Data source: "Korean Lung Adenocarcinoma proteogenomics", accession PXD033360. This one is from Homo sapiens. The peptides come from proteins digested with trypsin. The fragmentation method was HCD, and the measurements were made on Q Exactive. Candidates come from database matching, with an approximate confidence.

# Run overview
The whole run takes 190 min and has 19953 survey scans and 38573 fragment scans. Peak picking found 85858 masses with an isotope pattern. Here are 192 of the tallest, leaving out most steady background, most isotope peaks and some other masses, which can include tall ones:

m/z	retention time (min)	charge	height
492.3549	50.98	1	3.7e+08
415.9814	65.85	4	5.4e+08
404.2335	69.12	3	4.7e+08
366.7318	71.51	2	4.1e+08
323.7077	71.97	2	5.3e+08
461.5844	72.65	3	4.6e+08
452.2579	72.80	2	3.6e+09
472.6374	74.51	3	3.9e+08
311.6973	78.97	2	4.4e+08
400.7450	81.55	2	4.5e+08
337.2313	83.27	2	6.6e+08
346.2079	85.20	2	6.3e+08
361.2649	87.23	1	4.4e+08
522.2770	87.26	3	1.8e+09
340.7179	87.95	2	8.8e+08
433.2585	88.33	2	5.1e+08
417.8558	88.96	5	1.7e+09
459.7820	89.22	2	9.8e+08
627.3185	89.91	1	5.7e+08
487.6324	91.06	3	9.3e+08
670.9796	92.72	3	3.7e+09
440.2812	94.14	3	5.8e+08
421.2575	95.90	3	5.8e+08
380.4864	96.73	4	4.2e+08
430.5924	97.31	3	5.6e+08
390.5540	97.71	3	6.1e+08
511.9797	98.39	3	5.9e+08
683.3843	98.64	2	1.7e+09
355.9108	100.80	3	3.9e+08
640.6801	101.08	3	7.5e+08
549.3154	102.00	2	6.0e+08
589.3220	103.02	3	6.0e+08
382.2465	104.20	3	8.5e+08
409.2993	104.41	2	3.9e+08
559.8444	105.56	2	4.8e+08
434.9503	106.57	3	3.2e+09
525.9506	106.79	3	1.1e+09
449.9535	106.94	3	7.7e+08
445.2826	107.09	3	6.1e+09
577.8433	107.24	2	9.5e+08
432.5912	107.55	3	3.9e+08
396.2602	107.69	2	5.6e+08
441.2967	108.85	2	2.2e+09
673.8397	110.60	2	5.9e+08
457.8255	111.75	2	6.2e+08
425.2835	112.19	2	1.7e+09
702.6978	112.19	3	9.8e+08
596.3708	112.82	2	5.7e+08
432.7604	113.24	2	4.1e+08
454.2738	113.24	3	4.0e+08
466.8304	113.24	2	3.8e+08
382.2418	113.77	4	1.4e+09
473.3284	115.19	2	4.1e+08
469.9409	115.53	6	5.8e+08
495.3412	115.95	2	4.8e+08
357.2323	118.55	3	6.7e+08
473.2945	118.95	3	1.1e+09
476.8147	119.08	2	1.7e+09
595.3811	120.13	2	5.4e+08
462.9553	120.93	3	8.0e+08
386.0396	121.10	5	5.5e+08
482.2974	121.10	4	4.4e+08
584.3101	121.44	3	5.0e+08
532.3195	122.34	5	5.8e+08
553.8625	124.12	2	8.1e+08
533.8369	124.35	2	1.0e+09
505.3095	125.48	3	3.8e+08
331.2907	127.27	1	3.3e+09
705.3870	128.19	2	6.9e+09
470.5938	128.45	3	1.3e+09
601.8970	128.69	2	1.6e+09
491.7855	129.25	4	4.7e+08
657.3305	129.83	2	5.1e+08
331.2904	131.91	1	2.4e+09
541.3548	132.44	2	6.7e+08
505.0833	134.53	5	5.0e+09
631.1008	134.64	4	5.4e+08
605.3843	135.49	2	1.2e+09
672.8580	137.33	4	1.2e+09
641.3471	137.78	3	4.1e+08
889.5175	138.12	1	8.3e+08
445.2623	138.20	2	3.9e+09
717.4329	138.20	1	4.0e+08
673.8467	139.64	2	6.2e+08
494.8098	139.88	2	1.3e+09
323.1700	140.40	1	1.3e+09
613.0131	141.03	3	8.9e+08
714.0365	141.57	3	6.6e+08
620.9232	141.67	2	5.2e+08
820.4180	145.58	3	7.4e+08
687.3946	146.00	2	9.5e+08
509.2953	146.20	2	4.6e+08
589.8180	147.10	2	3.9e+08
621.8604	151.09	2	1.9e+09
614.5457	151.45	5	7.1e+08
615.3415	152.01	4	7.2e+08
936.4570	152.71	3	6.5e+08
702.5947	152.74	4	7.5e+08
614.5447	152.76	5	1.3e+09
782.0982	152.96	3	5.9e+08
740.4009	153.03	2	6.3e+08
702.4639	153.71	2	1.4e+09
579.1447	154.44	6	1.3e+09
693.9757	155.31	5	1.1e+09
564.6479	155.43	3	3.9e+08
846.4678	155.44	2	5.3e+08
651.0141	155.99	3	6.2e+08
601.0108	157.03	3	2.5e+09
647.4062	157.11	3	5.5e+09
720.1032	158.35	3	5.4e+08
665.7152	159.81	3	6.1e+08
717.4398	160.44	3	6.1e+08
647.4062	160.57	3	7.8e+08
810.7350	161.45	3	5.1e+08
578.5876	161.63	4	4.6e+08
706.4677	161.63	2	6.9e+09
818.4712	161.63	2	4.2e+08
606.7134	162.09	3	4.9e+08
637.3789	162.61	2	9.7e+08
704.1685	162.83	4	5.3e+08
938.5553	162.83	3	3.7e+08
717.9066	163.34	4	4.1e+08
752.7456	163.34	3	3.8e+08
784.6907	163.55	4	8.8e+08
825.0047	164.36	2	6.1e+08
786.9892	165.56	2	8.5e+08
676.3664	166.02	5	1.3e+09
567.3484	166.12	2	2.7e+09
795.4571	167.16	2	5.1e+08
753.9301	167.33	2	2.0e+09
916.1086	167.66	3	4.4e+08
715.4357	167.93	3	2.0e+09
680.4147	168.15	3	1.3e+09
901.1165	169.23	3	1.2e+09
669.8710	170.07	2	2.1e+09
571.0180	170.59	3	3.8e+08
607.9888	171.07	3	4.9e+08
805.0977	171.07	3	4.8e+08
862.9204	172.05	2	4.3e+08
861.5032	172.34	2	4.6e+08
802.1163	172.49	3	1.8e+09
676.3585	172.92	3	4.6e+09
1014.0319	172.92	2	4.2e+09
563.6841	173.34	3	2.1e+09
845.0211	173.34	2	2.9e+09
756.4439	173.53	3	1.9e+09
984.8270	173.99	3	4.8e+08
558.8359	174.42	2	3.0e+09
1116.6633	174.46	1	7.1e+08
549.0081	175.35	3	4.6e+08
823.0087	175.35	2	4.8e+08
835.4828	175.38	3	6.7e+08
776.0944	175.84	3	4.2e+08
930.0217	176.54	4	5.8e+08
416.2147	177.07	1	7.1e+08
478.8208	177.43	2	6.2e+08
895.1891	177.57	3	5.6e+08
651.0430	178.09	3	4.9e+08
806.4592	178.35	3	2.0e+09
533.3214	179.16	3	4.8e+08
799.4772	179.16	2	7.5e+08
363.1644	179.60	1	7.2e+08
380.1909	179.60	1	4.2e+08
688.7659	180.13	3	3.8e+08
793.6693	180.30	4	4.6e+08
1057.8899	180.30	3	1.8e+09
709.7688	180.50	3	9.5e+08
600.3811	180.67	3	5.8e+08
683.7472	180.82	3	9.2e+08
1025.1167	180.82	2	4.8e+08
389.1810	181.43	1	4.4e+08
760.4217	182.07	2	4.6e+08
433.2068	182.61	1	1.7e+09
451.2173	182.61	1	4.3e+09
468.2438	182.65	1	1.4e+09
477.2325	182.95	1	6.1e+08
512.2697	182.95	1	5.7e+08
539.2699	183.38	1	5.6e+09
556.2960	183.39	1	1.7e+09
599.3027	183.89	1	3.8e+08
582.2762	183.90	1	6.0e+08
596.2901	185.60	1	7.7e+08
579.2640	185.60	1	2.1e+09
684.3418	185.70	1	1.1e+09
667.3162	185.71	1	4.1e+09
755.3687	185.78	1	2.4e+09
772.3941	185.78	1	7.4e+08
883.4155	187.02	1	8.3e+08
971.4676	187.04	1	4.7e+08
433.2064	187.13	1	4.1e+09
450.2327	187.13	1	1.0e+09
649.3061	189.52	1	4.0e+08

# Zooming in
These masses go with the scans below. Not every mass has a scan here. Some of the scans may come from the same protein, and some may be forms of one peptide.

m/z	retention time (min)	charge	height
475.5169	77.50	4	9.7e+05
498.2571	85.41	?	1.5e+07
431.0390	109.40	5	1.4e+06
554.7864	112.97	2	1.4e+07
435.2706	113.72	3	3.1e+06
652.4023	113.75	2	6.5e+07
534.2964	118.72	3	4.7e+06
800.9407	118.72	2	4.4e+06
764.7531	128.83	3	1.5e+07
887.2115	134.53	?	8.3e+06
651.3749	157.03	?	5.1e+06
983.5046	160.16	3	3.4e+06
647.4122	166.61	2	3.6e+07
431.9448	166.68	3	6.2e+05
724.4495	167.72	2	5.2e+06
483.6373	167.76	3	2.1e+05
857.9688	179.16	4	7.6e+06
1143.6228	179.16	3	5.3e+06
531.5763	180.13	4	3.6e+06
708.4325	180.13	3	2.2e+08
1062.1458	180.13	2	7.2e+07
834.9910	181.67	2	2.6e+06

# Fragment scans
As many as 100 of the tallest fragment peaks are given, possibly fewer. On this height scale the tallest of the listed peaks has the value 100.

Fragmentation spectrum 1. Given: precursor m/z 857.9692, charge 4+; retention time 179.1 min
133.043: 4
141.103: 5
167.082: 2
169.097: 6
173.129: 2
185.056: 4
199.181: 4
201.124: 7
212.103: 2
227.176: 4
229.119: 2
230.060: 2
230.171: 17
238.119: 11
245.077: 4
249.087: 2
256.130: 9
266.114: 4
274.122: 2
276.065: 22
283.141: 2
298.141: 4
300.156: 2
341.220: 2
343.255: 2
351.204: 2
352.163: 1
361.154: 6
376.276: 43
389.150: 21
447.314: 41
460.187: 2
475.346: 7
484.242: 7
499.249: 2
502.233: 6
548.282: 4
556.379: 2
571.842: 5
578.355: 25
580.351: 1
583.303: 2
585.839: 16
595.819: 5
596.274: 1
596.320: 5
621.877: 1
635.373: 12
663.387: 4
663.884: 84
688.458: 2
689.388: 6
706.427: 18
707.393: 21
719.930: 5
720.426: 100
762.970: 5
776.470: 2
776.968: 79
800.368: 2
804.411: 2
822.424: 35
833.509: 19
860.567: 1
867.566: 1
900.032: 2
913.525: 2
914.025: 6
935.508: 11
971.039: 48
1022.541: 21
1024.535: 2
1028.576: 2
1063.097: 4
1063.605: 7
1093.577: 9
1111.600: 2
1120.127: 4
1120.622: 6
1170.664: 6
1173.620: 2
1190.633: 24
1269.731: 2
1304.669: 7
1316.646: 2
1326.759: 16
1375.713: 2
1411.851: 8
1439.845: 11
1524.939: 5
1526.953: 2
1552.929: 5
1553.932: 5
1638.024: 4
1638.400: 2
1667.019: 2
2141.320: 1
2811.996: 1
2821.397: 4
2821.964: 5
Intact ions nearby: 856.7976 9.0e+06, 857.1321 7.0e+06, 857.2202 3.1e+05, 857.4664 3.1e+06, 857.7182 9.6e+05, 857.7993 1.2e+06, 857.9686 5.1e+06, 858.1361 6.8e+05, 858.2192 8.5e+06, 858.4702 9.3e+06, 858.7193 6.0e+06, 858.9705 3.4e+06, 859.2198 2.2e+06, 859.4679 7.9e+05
Marked peaks: 133.043 -> imm C(cam), 141.103 -> PA-CO internal, 169.097 -> PA internal, 173.129 -> LS-CO internal, 199.181 -> II-CO internal, 201.124 -> LS internal, 212.103 -> NP internal, 227.176 -> II internal, 229.119 -> EV internal, 230.171 -> whole tag, 238.119 -> PAS-H2O internal, 245.077 -> DE internal, 256.130 -> PAS internal, 274.122 -> IC[+57.0215] internal, 276.065 -> C[+57.0215]D internal, 283.141 -> ANP internal, 300.156 -> DIA internal, 343.255 -> b1, 376.276 -> y1, 389.150 -> IC[+57.0215]D internal, 447.314 -> y2, 460.187 -> C[+57.0215]DIA internal, 484.242 -> PASLD internal, 502.233 -> IIC[+57.0215]D internal, 556.379 -> b3, 578.355 -> y3, 585.839 -> b9 2+, 595.819 -> y9 2+, 596.320 -> y9 2+ isotope, 635.373 -> b10 2+, 663.884 -> b11 2+, 689.388 -> y4-H2O, 707.393 -> y4, 720.426 -> b12 2+, 776.968 -> b13 2+, 804.411 -> y5-H2O, 822.424 -> y5, 833.509 -> b14 2+, 867.566 -> b6, 913.525 -> b15 2+, 935.508 -> y6, 971.039 -> b16 2+, 1022.541 -> y7, 1063.097 -> b18 2+, 1063.605 -> b18 2+ isotope, 1093.577 -> y8, 1111.600 -> b19-NH3 2+, 1120.127 -> b19 2+, 1120.622 -> b19 2+ isotope, 1170.664 -> b9, 1190.633 -> y9, 1269.731 -> b10, 1304.669 -> y10, 1326.759 -> b11, 1375.713 -> y11, 1411.851 -> a12, 1439.845 -> b12, 1524.939 -> a13, 1552.929 -> b13, 1553.932 -> b13 isotope
Hits:
  [+229.1629]-LGRPTLSSEVGIIIC[+57.0215]DIANPASLDEMAK[+229.1629] - 0.99

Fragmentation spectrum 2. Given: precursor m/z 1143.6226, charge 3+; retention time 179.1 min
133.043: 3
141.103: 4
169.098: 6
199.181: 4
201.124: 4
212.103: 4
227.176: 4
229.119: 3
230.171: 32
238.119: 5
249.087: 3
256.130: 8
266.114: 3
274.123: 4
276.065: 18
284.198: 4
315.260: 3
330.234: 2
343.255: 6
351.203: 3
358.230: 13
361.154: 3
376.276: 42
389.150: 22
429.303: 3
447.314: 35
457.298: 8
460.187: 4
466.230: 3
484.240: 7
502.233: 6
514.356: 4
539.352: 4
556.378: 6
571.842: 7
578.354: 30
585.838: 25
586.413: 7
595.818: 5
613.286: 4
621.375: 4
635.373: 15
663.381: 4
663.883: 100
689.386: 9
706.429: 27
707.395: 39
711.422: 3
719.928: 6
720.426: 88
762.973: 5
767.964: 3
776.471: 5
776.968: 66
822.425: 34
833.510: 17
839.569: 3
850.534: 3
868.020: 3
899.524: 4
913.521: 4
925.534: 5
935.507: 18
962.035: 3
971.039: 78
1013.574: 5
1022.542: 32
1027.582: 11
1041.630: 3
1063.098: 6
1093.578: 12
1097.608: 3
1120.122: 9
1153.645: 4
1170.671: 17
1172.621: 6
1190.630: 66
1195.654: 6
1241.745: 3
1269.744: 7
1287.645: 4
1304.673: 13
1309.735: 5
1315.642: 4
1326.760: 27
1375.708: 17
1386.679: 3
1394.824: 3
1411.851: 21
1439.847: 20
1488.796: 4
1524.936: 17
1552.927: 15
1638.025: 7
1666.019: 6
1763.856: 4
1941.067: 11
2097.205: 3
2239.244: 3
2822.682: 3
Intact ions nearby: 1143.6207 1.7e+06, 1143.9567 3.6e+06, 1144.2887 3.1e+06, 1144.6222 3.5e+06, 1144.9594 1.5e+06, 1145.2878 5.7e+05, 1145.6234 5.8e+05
The same neutral mass as scan 1, at another charge and at about the same time. Shared peaks include scan 1's y5, y6, y7, y8, y9, y9 2+, y10 and y11.
Marked peaks: 133.043 -> imm C(cam), 141.103 -> PA-CO internal, 169.098 -> PA internal, 199.181 -> II-CO internal, 201.124 -> LS internal, 212.103 -> NP internal, 227.176 -> II internal, 229.119 -> EV internal, 230.171 -> whole tag, 238.119 -> PAS-H2O internal, 256.130 -> PAS internal, 274.123 -> IC[+57.0215] internal, 276.065 -> C[+57.0215]D internal, 284.198 -> GII internal, 315.260 -> a1, 343.255 -> b1, 376.276 -> y1, 389.150 -> IC[+57.0215]D internal, 429.303 -> y2-H2O, 447.314 -> y2, 460.187 -> C[+57.0215]DIA internal, 484.240 -> PASLD internal, 502.233 -> IIC[+57.0215]D internal, 539.352 -> b3-NH3, 556.378 -> b3, 578.354 -> y3, 585.838 -> b9 2+, 595.818 -> y9 2+, 613.286 -> PASLDE internal, 635.373 -> b10 2+, 663.883 -> b11 2+, 689.386 -> y4-H2O, 707.395 -> y4, 711.422 -> b12-H2O 2+, 720.426 -> b12 2+, 767.964 -> b13-H2O 2+, 776.968 -> b13 2+, 822.425 -> y5, 833.510 -> b14 2+, 850.534 -> b6-NH3, 913.521 -> b15 2+, 935.507 -> y6, 962.035 -> b16-H2O 2+, 971.039 -> b16 2+, 1022.542 -> y7, 1027.582 -> b17 2+, 1041.630 -> b8, 1063.098 -> b18 2+, 1093.578 -> y8, 1120.122 -> b19 2+, 1153.645 -> b9-NH3, 1170.671 -> b9, 1172.621 -> y9-H2O, 1190.630 -> y9, 1195.654 -> b21-NH3 2+, 1241.745 -> a10, 1269.744 -> b10, 1287.645 -> y10-NH3, 1304.673 -> y10, 1309.735 -> b11-NH3, 1326.760 -> b11, 1375.708 -> y11, 1411.851 -> a12, 1439.847 -> b12, 1488.796 -> y12, 1524.936 -> a13, 1552.927 -> b13, 1638.025 -> a14, 1666.019 -> b14, 1763.856 -> y14, 1941.067 -> b16, 2239.244 -> b19
Hits:
  [+229.1629]-LGRPTLSSEVGIIIC[+57.0215]DIANPASLDEMAK[+229.1629] - 0.99

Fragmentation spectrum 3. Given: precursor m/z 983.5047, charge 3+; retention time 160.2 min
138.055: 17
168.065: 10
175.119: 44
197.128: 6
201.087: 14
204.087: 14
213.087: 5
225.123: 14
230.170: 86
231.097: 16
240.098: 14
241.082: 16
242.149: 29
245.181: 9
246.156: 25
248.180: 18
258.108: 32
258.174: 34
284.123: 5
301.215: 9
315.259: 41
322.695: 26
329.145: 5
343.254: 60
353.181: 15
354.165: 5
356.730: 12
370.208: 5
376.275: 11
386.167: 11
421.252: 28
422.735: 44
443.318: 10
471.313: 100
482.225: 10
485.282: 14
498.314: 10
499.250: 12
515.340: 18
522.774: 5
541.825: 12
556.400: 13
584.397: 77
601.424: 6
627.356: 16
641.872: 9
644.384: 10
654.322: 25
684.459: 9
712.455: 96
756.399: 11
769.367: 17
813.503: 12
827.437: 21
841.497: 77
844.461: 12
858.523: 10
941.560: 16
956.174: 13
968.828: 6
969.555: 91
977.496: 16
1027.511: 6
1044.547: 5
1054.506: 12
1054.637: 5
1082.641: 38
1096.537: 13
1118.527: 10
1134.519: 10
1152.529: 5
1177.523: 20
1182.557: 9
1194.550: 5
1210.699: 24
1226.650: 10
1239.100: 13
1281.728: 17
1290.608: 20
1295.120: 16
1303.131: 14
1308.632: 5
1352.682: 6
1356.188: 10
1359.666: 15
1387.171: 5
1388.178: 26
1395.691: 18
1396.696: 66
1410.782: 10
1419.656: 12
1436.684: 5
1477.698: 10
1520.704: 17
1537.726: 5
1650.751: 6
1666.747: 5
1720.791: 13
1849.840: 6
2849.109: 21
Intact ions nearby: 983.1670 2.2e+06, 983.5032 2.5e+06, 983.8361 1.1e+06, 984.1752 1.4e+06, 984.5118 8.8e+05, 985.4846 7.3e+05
Marked peaks: nothing assigned
Hits: unidentified

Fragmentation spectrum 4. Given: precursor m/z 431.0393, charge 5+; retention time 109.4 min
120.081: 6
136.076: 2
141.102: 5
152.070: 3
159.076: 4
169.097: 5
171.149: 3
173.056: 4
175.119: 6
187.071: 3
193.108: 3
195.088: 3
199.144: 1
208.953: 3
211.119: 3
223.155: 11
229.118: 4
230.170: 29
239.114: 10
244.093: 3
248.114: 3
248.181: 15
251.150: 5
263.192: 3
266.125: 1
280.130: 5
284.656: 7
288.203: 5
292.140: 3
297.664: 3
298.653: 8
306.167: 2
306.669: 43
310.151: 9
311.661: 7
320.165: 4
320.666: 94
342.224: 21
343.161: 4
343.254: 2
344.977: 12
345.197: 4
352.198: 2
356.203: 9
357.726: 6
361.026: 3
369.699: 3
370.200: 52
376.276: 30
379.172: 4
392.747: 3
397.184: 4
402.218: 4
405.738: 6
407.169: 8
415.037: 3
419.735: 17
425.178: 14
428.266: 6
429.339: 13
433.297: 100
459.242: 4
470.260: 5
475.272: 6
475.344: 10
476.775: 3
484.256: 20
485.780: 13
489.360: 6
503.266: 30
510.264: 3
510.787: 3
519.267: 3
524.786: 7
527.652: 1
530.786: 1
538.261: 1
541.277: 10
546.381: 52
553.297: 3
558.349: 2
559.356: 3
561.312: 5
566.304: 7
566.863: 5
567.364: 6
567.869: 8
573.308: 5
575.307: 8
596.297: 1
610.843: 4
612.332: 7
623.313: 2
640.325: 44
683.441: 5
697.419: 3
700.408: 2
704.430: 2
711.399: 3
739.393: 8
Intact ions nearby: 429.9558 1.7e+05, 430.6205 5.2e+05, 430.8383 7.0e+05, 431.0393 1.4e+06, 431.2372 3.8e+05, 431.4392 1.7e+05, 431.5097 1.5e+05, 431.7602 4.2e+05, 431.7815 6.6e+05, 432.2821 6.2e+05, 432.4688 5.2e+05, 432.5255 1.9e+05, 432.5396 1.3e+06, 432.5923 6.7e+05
Marked peaks: 159.076 -> GT internal, 171.149 -> VV-CO internal, 187.071 -> DA internal, 199.144 -> VV internal, 211.119 -> TH-CO internal, 223.155 -> HI-CO internal, 229.118 -> VE internal, 230.170 -> whole tag, 239.114 -> TH internal, 244.093 -> EN internal, 251.150 -> HI internal, 292.140 -> ATH-H2O internal, 310.151 -> ATH internal, 311.661 -> b4-H2O 2+, 320.666 -> b4 2+, 342.224 -> y4 2+, 343.161 -> VEN internal, 345.197 -> b1, 352.198 -> THI internal, 370.200 -> b5 2+, 376.276 -> y1, 392.747 -> y5 2+, 402.218 -> b2, 419.735 -> b6 2+, 425.178 -> DATH internal, 428.266 -> y6 2+, 433.297 -> y2, 475.272 -> a3, 476.775 -> y7-H2O 2+, 484.256 -> b7 2+, 485.780 -> y7 2+, 503.266 -> b3, 541.277 -> b8 2+, 546.381 -> y3, 612.332 -> a4, 640.325 -> b4, 683.441 -> y4, 711.399 -> a5, 739.393 -> b5
Hits:
  [+229.1629]-DGTHVVENVDATHIGK[+229.1629] isolated at M+1 - 0.99

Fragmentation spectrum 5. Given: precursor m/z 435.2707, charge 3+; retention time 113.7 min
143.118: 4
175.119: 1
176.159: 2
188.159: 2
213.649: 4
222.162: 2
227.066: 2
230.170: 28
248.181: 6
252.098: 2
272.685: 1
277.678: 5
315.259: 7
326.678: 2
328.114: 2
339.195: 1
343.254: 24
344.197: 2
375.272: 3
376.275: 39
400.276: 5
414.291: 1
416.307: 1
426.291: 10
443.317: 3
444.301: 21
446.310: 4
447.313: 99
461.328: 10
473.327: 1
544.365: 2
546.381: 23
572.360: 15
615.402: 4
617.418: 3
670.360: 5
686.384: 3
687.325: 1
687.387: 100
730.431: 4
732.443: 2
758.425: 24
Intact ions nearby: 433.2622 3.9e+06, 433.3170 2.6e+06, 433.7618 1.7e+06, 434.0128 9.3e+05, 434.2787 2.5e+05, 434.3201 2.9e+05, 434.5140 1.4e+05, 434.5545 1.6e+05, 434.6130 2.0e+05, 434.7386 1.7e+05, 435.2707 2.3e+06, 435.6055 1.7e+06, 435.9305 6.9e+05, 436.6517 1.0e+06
Marked peaks: 230.170 -> whole tag, 315.259 -> a1, 343.254 -> b1, 376.275 -> y1, 416.307 -> a2, 426.291 -> b2-H2O, 444.301 -> b2, 447.313 -> y2, 544.365 -> a3, 546.381 -> y3, 572.360 -> b3, 617.418 -> y4, 670.360 -> b4-NH3, 687.387 -> b4, 730.431 -> a5, 732.443 -> y5, 758.425 -> b5
Hits:
  [+229.1629]-LTQDAVAK[+229.1629] - 0.99

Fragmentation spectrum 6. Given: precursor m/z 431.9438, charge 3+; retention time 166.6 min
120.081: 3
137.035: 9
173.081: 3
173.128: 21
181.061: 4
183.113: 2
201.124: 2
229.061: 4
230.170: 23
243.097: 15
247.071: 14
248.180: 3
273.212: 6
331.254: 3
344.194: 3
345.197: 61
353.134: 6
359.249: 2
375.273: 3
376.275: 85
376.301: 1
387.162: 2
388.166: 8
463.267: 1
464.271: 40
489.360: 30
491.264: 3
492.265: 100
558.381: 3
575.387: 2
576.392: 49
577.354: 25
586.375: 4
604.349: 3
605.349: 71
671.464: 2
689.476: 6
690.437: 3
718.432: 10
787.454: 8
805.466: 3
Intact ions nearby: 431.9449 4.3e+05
Marked peaks: 120.081 -> imm F, 173.128 -> LS-CO internal, 183.113 -> LS-H2O internal, 201.124 -> LS internal, 230.170 -> whole tag, 345.197 -> b1, 359.249 -> y1-NH3, 376.275 -> y1, 464.271 -> a2, 489.360 -> y2, 492.265 -> b2, 558.381 -> y3-H2O, 576.392 -> y3, 577.354 -> a3, 605.349 -> b3, 671.464 -> y4-H2O, 689.476 -> y4, 690.437 -> a4, 718.432 -> b4, 787.454 -> b5-H2O, 805.466 -> b5
Hits:
  [+229.1629]-DFLLSLK[+229.1629] - 0.99

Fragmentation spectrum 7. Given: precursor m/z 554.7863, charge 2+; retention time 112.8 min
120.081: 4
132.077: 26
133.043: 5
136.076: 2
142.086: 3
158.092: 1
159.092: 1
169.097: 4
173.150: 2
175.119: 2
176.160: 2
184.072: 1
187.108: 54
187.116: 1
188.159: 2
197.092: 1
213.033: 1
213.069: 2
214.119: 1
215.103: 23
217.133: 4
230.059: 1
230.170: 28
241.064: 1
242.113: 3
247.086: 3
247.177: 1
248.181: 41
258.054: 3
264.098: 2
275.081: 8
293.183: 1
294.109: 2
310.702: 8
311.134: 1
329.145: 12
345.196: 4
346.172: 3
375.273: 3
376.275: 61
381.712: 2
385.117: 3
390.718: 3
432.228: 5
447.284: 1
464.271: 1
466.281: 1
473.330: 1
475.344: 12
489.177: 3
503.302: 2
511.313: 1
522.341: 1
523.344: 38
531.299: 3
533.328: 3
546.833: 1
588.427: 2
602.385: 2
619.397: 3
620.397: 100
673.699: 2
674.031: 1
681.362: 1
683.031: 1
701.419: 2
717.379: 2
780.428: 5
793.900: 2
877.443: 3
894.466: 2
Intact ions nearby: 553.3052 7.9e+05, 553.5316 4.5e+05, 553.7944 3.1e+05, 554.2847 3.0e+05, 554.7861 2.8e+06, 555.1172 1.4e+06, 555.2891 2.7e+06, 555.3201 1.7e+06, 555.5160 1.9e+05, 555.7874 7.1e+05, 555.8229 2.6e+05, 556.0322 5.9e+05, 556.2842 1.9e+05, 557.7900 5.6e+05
Marked peaks: 120.081 -> imm F, 133.043 -> imm C(cam), 187.108 -> a2, 197.092 -> b2-H2O, 214.119 -> VN internal, 215.103 -> b2, 230.170 -> whole tag, 247.086 -> NC[+57.0215]-CO internal, 275.081 -> NC[+57.0215] internal, 311.134 -> b3-H2O, 329.145 -> b3, 376.275 -> y1, 390.718 -> y4 2+, 489.177 -> b4, 523.344 -> y2, 602.385 -> y3-H2O, 620.397 -> y3, 780.428 -> y4, 877.443 -> y5-NH3, 894.466 -> y5
Hits:
  DVNC[+57.0215]PFK[+229.1629] - 0.98

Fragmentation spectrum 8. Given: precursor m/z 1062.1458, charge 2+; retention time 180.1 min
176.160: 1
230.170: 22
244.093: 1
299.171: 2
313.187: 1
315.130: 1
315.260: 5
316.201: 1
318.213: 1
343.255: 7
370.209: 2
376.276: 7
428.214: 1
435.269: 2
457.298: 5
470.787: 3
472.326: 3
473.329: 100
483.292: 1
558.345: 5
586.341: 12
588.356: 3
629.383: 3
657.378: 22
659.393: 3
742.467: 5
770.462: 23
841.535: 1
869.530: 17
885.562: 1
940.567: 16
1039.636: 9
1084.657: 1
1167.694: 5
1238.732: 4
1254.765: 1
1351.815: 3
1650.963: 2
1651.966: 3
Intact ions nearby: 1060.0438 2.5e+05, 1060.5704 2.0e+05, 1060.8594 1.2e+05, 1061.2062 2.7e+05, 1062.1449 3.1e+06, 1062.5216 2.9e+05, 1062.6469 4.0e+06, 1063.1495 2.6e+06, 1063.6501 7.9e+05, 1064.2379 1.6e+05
Marked peaks: 230.170 -> whole tag, 244.093 -> NE internal, 299.171 -> AVQ internal, 313.187 -> QAI internal, 315.130 -> NEA internal, 315.260 -> a1, 343.255 -> b1, 370.209 -> AVQA internal, 376.276 -> y1, 428.214 -> NEAI internal, 457.298 -> b2, 473.329 -> y2, 558.345 -> a3, 586.341 -> b3, 588.356 -> y3, 629.383 -> a4, 657.378 -> b4, 659.393 -> y4, 742.467 -> a5, 770.462 -> b5, 841.535 -> a6, 869.530 -> b6, 885.562 -> y6, 940.567 -> b7, 1039.636 -> b8, 1084.657 -> y8, 1167.694 -> b9, 1238.732 -> b10, 1254.765 -> y10, 1351.815 -> b11, 1650.963 -> b14, 1651.966 -> b14 isotope
Hits:
  [+229.1629]-INEAIVAVQAIIADPK[+229.1629] - 0.99

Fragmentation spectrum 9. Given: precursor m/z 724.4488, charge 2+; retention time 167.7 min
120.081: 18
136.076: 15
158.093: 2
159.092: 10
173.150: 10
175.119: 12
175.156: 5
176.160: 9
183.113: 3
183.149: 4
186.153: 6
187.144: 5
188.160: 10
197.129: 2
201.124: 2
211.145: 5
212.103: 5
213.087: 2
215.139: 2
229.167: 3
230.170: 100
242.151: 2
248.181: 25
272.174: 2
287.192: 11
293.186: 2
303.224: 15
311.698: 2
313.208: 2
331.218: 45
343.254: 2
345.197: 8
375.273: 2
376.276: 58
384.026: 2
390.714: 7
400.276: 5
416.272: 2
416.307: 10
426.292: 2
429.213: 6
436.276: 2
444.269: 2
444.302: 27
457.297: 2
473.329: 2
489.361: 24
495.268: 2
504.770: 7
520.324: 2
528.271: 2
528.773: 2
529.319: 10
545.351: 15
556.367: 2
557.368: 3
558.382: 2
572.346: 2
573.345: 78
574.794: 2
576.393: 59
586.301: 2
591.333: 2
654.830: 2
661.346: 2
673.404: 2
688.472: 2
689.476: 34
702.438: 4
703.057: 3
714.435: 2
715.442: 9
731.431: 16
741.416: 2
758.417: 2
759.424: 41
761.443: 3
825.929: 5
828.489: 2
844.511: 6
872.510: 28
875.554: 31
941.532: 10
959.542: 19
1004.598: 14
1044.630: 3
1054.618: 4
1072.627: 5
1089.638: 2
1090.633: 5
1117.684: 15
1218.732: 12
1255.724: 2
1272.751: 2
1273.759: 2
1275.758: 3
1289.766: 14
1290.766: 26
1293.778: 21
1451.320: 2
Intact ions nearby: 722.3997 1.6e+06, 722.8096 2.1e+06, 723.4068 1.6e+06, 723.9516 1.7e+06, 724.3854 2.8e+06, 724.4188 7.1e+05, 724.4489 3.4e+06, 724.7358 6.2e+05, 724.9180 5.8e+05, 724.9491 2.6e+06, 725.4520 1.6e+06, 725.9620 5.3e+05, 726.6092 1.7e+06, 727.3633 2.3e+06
Marked peaks: 159.092 -> imm W, 183.113 -> LS-H2O internal, 201.124 -> LS internal, 230.170 -> whole tag, 303.224 -> a1, 331.218 -> b1, 376.276 -> y1, 416.307 -> a2, 426.292 -> b2-H2O, 429.213 -> LEW internal, 444.302 -> b2, 489.361 -> y2, 545.351 -> a3, 558.382 -> y3-H2O, 573.345 -> b3, 576.393 -> y3, 689.476 -> y4, 715.442 -> precursor-H2O 2+, 731.431 -> a4, 741.416 -> b4-H2O, 759.424 -> b4, 844.511 -> a5, 872.510 -> b5, 875.554 -> y5, 941.532 -> b6-H2O, 959.542 -> b6, 1004.598 -> y6, 1044.630 -> a7, 1054.618 -> b7-H2O, 1072.627 -> b7, 1117.684 -> y7
Hits:
  [+229.1629]-TLEWLSLK[+229.1629] - 0.99

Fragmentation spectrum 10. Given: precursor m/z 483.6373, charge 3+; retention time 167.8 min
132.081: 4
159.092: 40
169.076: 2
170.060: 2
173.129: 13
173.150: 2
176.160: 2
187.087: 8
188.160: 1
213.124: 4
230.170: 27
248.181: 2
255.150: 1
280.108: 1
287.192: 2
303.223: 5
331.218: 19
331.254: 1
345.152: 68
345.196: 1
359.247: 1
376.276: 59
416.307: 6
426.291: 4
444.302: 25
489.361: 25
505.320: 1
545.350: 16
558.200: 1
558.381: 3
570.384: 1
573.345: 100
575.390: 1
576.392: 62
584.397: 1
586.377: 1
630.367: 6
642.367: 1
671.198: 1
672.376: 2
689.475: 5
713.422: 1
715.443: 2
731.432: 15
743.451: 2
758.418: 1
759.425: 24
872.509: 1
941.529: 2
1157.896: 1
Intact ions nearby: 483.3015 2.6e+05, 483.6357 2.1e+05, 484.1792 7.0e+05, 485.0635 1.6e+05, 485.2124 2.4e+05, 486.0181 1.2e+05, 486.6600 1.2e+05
Marked peaks: 159.092 -> imm W, 230.170 -> whole tag, 303.223 -> a1, 331.218 -> b1, 359.247 -> y1-NH3, 376.276 -> y1, 416.307 -> a2, 426.291 -> b2-H2O, 444.302 -> b2, 489.361 -> y2, 545.350 -> a3, 558.381 -> y3-H2O, 573.345 -> b3, 576.392 -> y3, 689.475 -> y4, 731.432 -> a4, 759.425 -> b4, 872.509 -> b5, 941.529 -> b6-H2O
Hits:
  [+229.1629]-TLEWLSLK[+229.1629] isolated at M+1 - 0.99

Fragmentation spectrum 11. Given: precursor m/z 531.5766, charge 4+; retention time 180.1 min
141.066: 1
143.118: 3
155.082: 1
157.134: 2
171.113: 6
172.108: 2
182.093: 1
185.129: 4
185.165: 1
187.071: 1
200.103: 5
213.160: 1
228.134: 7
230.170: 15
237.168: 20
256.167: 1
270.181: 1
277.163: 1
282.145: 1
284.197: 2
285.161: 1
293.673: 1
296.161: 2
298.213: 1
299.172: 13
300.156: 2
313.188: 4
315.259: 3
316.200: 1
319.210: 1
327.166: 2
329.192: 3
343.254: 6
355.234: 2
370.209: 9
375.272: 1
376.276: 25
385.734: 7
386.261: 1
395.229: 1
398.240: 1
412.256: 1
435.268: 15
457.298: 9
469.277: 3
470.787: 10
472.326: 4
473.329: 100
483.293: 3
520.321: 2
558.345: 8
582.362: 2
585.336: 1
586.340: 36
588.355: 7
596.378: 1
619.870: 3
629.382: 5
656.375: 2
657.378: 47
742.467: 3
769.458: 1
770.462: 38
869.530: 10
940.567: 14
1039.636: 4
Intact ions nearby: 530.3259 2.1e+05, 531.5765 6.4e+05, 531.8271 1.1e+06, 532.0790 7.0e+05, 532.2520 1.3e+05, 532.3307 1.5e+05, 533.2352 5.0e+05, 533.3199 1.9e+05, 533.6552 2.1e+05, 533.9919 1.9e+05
The same neutral mass as scan 8, at another charge and at about the same time. The peaks in common include that scan's b4, b5, b6, b7, b8, y1, y2 and y3.
Marked peaks: 143.118 -> VA-CO internal, 157.134 -> AI-CO internal, 171.113 -> VA internal, 172.108 -> QA-CO internal, 185.129 -> AI internal, 185.165 -> IV-CO internal, 187.071 -> AD internal, 200.103 -> QA internal, 213.160 -> IV internal, 228.134 -> VQ internal, 230.170 -> whole tag, 237.168 -> y2 2+, 270.181 -> VAV internal, 284.197 -> AIV internal, 298.213 -> AII internal, 299.172 -> AVQ internal, 300.156 -> IAD internal, 313.188 -> QAI internal, 315.259 -> a1, 343.254 -> b1, 355.234 -> AIVA internal, 370.209 -> AVQA internal, 376.276 -> y1, 398.240 -> VAVQ internal, 412.256 -> VQAI internal, 457.298 -> b2, 473.329 -> y2, 558.345 -> a3, 586.340 -> b3, 588.355 -> y3, 629.382 -> a4, 657.378 -> b4, 742.467 -> a5, 770.462 -> b5, 869.530 -> b6, 940.567 -> b7, 1039.636 -> b8
Hits:
  [+229.1629]-INEAIVAVQAIIADPK[+229.1629] - 0.99

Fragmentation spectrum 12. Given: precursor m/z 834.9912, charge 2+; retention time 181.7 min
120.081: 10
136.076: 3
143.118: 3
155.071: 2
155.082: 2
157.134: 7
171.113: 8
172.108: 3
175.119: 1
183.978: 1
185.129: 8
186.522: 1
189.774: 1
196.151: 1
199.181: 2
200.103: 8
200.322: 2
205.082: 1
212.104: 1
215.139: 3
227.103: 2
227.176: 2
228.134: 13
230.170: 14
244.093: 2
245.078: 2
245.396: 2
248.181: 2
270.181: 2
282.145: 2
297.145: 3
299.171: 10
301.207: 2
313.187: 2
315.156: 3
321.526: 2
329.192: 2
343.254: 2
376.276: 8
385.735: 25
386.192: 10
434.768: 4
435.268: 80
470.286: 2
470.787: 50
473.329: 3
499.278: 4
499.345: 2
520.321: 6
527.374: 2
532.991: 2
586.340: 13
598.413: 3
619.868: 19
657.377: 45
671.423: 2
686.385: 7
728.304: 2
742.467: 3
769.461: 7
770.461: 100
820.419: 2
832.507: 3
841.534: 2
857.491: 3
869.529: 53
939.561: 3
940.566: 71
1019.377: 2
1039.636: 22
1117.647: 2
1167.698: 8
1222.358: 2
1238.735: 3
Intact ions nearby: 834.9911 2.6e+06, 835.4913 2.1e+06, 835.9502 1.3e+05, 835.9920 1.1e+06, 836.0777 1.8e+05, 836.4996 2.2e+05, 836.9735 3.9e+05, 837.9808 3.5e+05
Relative to scan 8, the neutral mass is about 454.31 Da lighter. Shared peaks include that scan's b3, b4, b5, b6, b7, b8, b9 and b10. Moved by the same mass: that scan's y4 to 205.082 (y2 here).
Marked peaks: 143.118 -> VA-CO internal, 157.134 -> AI-CO internal, 171.113 -> VA internal, 172.108 -> QA-CO internal, 185.129 -> AI internal, 199.181 -> II-CO internal, 200.103 -> QA internal, 205.082 -> y2, 227.176 -> II internal, 228.134 -> VQ internal, 230.170 -> whole tag, 244.093 -> NE internal, 270.181 -> VAV internal, 299.171 -> AVQ internal, 313.187 -> QAI internal, 343.254 -> b1, 586.340 -> b3, 657.377 -> b4, 742.467 -> a5, 770.461 -> b5, 841.534 -> a6, 869.529 -> b6, 940.566 -> b7, 1039.636 -> b8, 1167.698 -> b9, 1238.735 -> b10
Hits:
  [+229.1629]-INEAIVAVQAIIAD - 0.99

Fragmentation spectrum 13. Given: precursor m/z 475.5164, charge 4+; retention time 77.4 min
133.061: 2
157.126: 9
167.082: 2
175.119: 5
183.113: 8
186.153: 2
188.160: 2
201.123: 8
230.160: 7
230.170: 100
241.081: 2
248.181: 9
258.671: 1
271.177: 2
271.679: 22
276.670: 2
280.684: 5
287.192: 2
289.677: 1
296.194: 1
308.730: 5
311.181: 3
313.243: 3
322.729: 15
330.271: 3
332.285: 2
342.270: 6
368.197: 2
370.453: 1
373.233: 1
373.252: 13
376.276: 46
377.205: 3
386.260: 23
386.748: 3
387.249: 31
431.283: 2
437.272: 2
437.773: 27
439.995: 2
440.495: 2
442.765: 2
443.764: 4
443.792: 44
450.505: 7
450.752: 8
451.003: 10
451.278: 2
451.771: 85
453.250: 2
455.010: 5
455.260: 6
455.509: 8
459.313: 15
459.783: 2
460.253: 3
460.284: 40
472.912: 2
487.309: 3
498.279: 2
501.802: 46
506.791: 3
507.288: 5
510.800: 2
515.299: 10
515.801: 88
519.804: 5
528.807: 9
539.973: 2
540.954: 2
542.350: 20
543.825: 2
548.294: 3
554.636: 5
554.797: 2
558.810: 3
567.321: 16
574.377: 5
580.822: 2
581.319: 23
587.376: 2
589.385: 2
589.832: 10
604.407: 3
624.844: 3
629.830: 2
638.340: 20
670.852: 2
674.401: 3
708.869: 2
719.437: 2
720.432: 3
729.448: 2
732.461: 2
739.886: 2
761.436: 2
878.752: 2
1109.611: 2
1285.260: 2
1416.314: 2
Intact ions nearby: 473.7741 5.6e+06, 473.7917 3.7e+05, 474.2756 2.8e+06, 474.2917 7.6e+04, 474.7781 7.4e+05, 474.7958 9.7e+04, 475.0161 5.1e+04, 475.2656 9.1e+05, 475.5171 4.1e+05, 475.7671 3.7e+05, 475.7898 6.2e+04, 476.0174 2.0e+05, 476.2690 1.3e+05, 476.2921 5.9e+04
Marked peaks: 230.170 -> whole tag, 287.192 -> b1, 322.729 -> b2 2+, 376.276 -> y1, 387.249 -> b3 2+, 442.765 -> b4-H2O 2+, 451.771 -> b4 2+, 459.313 -> y2-CH4SO, 506.791 -> b5-H2O 2+, 507.288 -> b5-NH3 2+, 515.801 -> b5 2+, 581.319 -> b6 2+, 629.830 -> b7-NH3 2+, 638.340 -> b7 2+, 674.401 -> y4-CH4SO
Hits:
  [+229.1629]-GK[+229.1629]EEQMNTM[+15.9949]K[+229.1629] - 0.60

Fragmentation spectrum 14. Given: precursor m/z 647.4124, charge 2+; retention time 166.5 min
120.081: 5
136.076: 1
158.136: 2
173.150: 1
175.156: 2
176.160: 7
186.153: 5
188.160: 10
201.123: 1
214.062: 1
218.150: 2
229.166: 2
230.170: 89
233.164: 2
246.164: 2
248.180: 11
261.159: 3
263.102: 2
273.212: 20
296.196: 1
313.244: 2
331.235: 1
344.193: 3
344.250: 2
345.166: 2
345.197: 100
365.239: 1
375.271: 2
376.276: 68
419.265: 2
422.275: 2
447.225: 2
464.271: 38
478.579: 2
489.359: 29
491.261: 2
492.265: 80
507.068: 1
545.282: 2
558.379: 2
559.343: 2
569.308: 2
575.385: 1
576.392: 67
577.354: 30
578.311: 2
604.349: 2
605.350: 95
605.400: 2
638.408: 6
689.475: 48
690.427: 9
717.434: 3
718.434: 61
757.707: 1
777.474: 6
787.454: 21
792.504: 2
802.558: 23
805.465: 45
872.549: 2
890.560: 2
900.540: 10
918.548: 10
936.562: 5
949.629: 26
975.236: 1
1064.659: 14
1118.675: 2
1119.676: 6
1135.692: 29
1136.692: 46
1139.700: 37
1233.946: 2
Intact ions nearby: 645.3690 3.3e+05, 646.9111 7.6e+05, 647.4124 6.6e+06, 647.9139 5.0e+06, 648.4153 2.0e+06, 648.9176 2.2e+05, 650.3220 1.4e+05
The same neutral mass as scan 6, in a different charge state and at about the same time. Recurring here: scan 6's b2, b3, b4, b5, y1, y2, y3 and y4.
Marked peaks: 120.081 -> imm F, 201.123 -> LS internal, 230.170 -> whole tag, 233.164 -> FL-CO internal, 261.159 -> FL internal, 345.197 -> b1, 376.276 -> y1, 464.271 -> a2, 489.359 -> y2, 492.265 -> b2, 558.379 -> y3-H2O, 576.392 -> y3, 577.354 -> a3, 605.350 -> b3, 638.408 -> precursor-H2O 2+, 689.475 -> y4, 718.434 -> b4, 777.474 -> a5, 787.454 -> b5-H2O, 802.558 -> y5, 805.465 -> b5, 890.560 -> a6, 900.540 -> b6-H2O, 918.548 -> b6, 949.629 -> y6
Hits:
  [+229.1629]-DFLLSLK[+229.1629] - 0.99

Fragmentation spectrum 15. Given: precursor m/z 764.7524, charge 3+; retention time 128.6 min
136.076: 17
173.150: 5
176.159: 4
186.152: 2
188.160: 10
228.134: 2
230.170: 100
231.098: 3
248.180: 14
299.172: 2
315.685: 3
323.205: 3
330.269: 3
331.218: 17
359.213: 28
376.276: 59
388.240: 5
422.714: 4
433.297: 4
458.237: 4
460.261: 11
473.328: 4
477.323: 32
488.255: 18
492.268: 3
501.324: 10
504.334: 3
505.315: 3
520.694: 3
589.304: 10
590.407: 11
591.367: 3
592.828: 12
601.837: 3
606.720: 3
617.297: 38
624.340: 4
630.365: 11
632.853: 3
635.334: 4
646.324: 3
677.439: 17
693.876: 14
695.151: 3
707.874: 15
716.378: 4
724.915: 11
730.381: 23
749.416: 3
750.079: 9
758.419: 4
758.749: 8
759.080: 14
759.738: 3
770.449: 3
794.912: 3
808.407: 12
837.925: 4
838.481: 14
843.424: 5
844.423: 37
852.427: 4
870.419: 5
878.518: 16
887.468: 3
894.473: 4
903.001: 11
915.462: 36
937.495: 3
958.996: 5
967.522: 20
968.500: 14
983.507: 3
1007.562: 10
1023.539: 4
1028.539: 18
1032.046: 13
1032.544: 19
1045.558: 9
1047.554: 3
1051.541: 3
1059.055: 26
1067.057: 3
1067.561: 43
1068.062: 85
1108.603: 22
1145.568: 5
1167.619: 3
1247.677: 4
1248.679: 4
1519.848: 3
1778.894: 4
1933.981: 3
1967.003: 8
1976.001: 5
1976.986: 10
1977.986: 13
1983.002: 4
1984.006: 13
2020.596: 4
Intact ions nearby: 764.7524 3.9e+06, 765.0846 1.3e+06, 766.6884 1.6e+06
Marked peaks: 228.134 -> LN internal, 230.170 -> whole tag, 231.098 -> TE internal, 299.172 -> LNA internal, 331.218 -> a1, 359.213 -> b1, 376.276 -> y1, 460.261 -> a2, 477.323 -> y2, 488.255 -> b2, 589.304 -> a3, 590.407 -> y3, 592.828 -> b8 2+, 617.297 -> b3, 624.340 -> y9-NH3 2+, 632.853 -> y9 2+, 677.439 -> y4, 707.874 -> b10 2+, 724.915 -> y11 2+, 730.381 -> b4, 758.749 -> precursor-H2O 3+, 759.080 -> precursor-NH3 3+, 808.407 -> b12 2+, 838.481 -> y13 2+, 844.423 -> b5, 878.518 -> y6, 887.468 -> a6, 903.001 -> y14 2+, 915.462 -> b6, 958.996 -> b15 2+, 967.522 -> y15 2+, 1007.562 -> y7, 1028.539 -> b7, 1108.603 -> y8, 1167.619 -> b8-NH3, 1247.677 -> y9-NH3, 1248.679 -> y9-NH3 isotope
Hits:
  [+229.1629]-EEELNAIRTENSSLTK[+229.1629] - 0.99

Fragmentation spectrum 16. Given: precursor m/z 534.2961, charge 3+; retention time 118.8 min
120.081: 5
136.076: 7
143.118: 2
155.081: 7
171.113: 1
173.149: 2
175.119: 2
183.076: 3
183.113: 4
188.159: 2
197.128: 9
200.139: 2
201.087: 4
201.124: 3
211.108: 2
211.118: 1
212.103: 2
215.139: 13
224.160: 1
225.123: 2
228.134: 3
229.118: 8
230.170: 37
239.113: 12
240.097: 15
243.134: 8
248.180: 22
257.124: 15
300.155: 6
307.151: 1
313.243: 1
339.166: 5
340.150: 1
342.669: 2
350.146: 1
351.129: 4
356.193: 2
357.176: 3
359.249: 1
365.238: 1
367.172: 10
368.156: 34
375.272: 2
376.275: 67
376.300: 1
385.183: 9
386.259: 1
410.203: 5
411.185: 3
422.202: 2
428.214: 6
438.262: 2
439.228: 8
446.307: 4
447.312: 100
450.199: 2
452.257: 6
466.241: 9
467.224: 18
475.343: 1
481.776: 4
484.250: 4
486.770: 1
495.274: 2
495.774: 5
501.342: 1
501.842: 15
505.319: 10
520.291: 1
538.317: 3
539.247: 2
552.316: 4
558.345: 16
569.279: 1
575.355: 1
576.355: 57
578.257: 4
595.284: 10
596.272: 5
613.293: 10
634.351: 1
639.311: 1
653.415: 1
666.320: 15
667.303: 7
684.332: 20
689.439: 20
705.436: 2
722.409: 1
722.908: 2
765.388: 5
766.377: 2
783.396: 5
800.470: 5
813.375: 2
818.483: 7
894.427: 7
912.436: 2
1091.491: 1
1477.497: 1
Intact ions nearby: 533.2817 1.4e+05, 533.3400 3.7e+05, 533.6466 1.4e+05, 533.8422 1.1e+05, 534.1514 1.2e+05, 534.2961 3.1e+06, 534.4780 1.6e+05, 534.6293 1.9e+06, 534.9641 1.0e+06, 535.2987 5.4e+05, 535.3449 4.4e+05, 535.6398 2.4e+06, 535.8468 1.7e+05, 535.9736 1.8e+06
Marked peaks: 143.118 -> AV-CO internal, 171.113 -> AV internal, 183.076 -> EA-H2O internal, 200.139 -> QV-CO internal, 201.087 -> EA internal, 201.124 -> VE-CO internal, 211.108 -> VE-H2O internal, 215.139 -> EL-CO internal, 224.160 -> y2 2+, 225.123 -> EL-H2O internal, 228.134 -> QV internal, 229.118 -> VE internal, 230.170 -> whole tag, 239.113 -> b2-H2O, 240.097 -> b2-NH3, 243.134 -> EL internal, 257.124 -> b2, 300.155 -> VEA internal, 339.166 -> QVE-H2O internal, 356.193 -> QQV internal, 357.176 -> QVE internal, 359.249 -> y1-NH3, 367.172 -> b3-H2O, 368.156 -> b3-NH3, 376.275 -> y1, 385.183 -> b3, 428.214 -> QVEA internal, 447.312 -> y2, 466.241 -> b4-H2O, 467.224 -> b4-NH3, 484.250 -> b4, 558.345 -> y3-H2O, 576.355 -> y3, 595.284 -> b5-H2O, 596.272 -> b5-NH3, 613.293 -> b5, 666.320 -> b6-H2O, 667.303 -> b6-NH3, 684.332 -> b6, 689.439 -> y4, 765.388 -> b7-H2O, 766.377 -> b7-NH3, 783.396 -> b7, 800.470 -> y5-H2O, 818.483 -> y5, 894.427 -> b8-H2O, 912.436 -> b8
Hits:
  QQQVEAVELEAK[+229.1629] - 0.99

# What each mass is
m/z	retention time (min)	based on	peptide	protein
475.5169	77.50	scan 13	[+229.1629]-GK[+229.1629]EEQMNTM[+15.9949]K[+229.1629] (uncertain)	KTN1, if the peptide is right
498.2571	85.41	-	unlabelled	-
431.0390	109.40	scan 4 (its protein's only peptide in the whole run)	[+229.1629]-DGTHVVENVDATHIGK[+229.1629] isolated at M+1	F13A1 (rests on one peptide)
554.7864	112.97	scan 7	DVNC[+57.0215]PFK[+229.1629]	RTRAF
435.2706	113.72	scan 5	[+229.1629]-LTQDAVAK[+229.1629]	RTRAF
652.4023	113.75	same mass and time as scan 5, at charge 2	[+229.1629]-LTQDAVAK[+229.1629]	RTRAF
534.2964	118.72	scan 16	QQQVEAVELEAK[+229.1629]	KTN1
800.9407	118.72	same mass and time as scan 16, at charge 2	QQQVEAVELEAK[+229.1629]	KTN1
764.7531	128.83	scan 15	[+229.1629]-EEELNAIRTENSSLTK[+229.1629]	KTN1
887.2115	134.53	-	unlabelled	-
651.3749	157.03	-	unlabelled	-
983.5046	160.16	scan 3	unlabelled	-
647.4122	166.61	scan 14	[+229.1629]-DFLLSLK[+229.1629]	KTN1
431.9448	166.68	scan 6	[+229.1629]-DFLLSLK[+229.1629]	KTN1
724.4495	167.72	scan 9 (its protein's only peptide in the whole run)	[+229.1629]-TLEWLSLK[+229.1629]	PTDSS2 (rests on one peptide)
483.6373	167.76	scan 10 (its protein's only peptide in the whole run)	[+229.1629]-TLEWLSLK[+229.1629] isolated at M+1	PTDSS2 (rests on one peptide)
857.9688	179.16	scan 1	[+229.1629]-LGRPTLSSEVGIIIC[+57.0215]DIANPASLDEMAK[+229.1629]	SCCPDH
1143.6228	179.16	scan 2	[+229.1629]-LGRPTLSSEVGIIIC[+57.0215]DIANPASLDEMAK[+229.1629]	SCCPDH
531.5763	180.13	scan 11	[+229.1629]-INEAIVAVQAIIADPK[+229.1629]	RTRAF
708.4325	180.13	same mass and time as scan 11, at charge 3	[+229.1629]-INEAIVAVQAIIADPK[+229.1629]	RTRAF
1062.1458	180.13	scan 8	[+229.1629]-INEAIVAVQAIIADPK[+229.1629]	RTRAF
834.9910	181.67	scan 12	[+229.1629]-INEAIVAVQAIIAD	RTRAF

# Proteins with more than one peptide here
- Scans 5, 7, 8, 11 and 12: 4 peptides of RNA transcription, translation and transport factor protein (RTRAF, Q9Y224). These scans cover residues 66-72, 164-171 and 219-234 of its 244 residues.
- Scans 6, 14, 15 and 16: 3 peptides of Kinectin (KTN1, Q86UP2). These scans cover residues 286-292, 762-777 and 1062-1073 of its 1357 residues. Scan 13 may belong here too.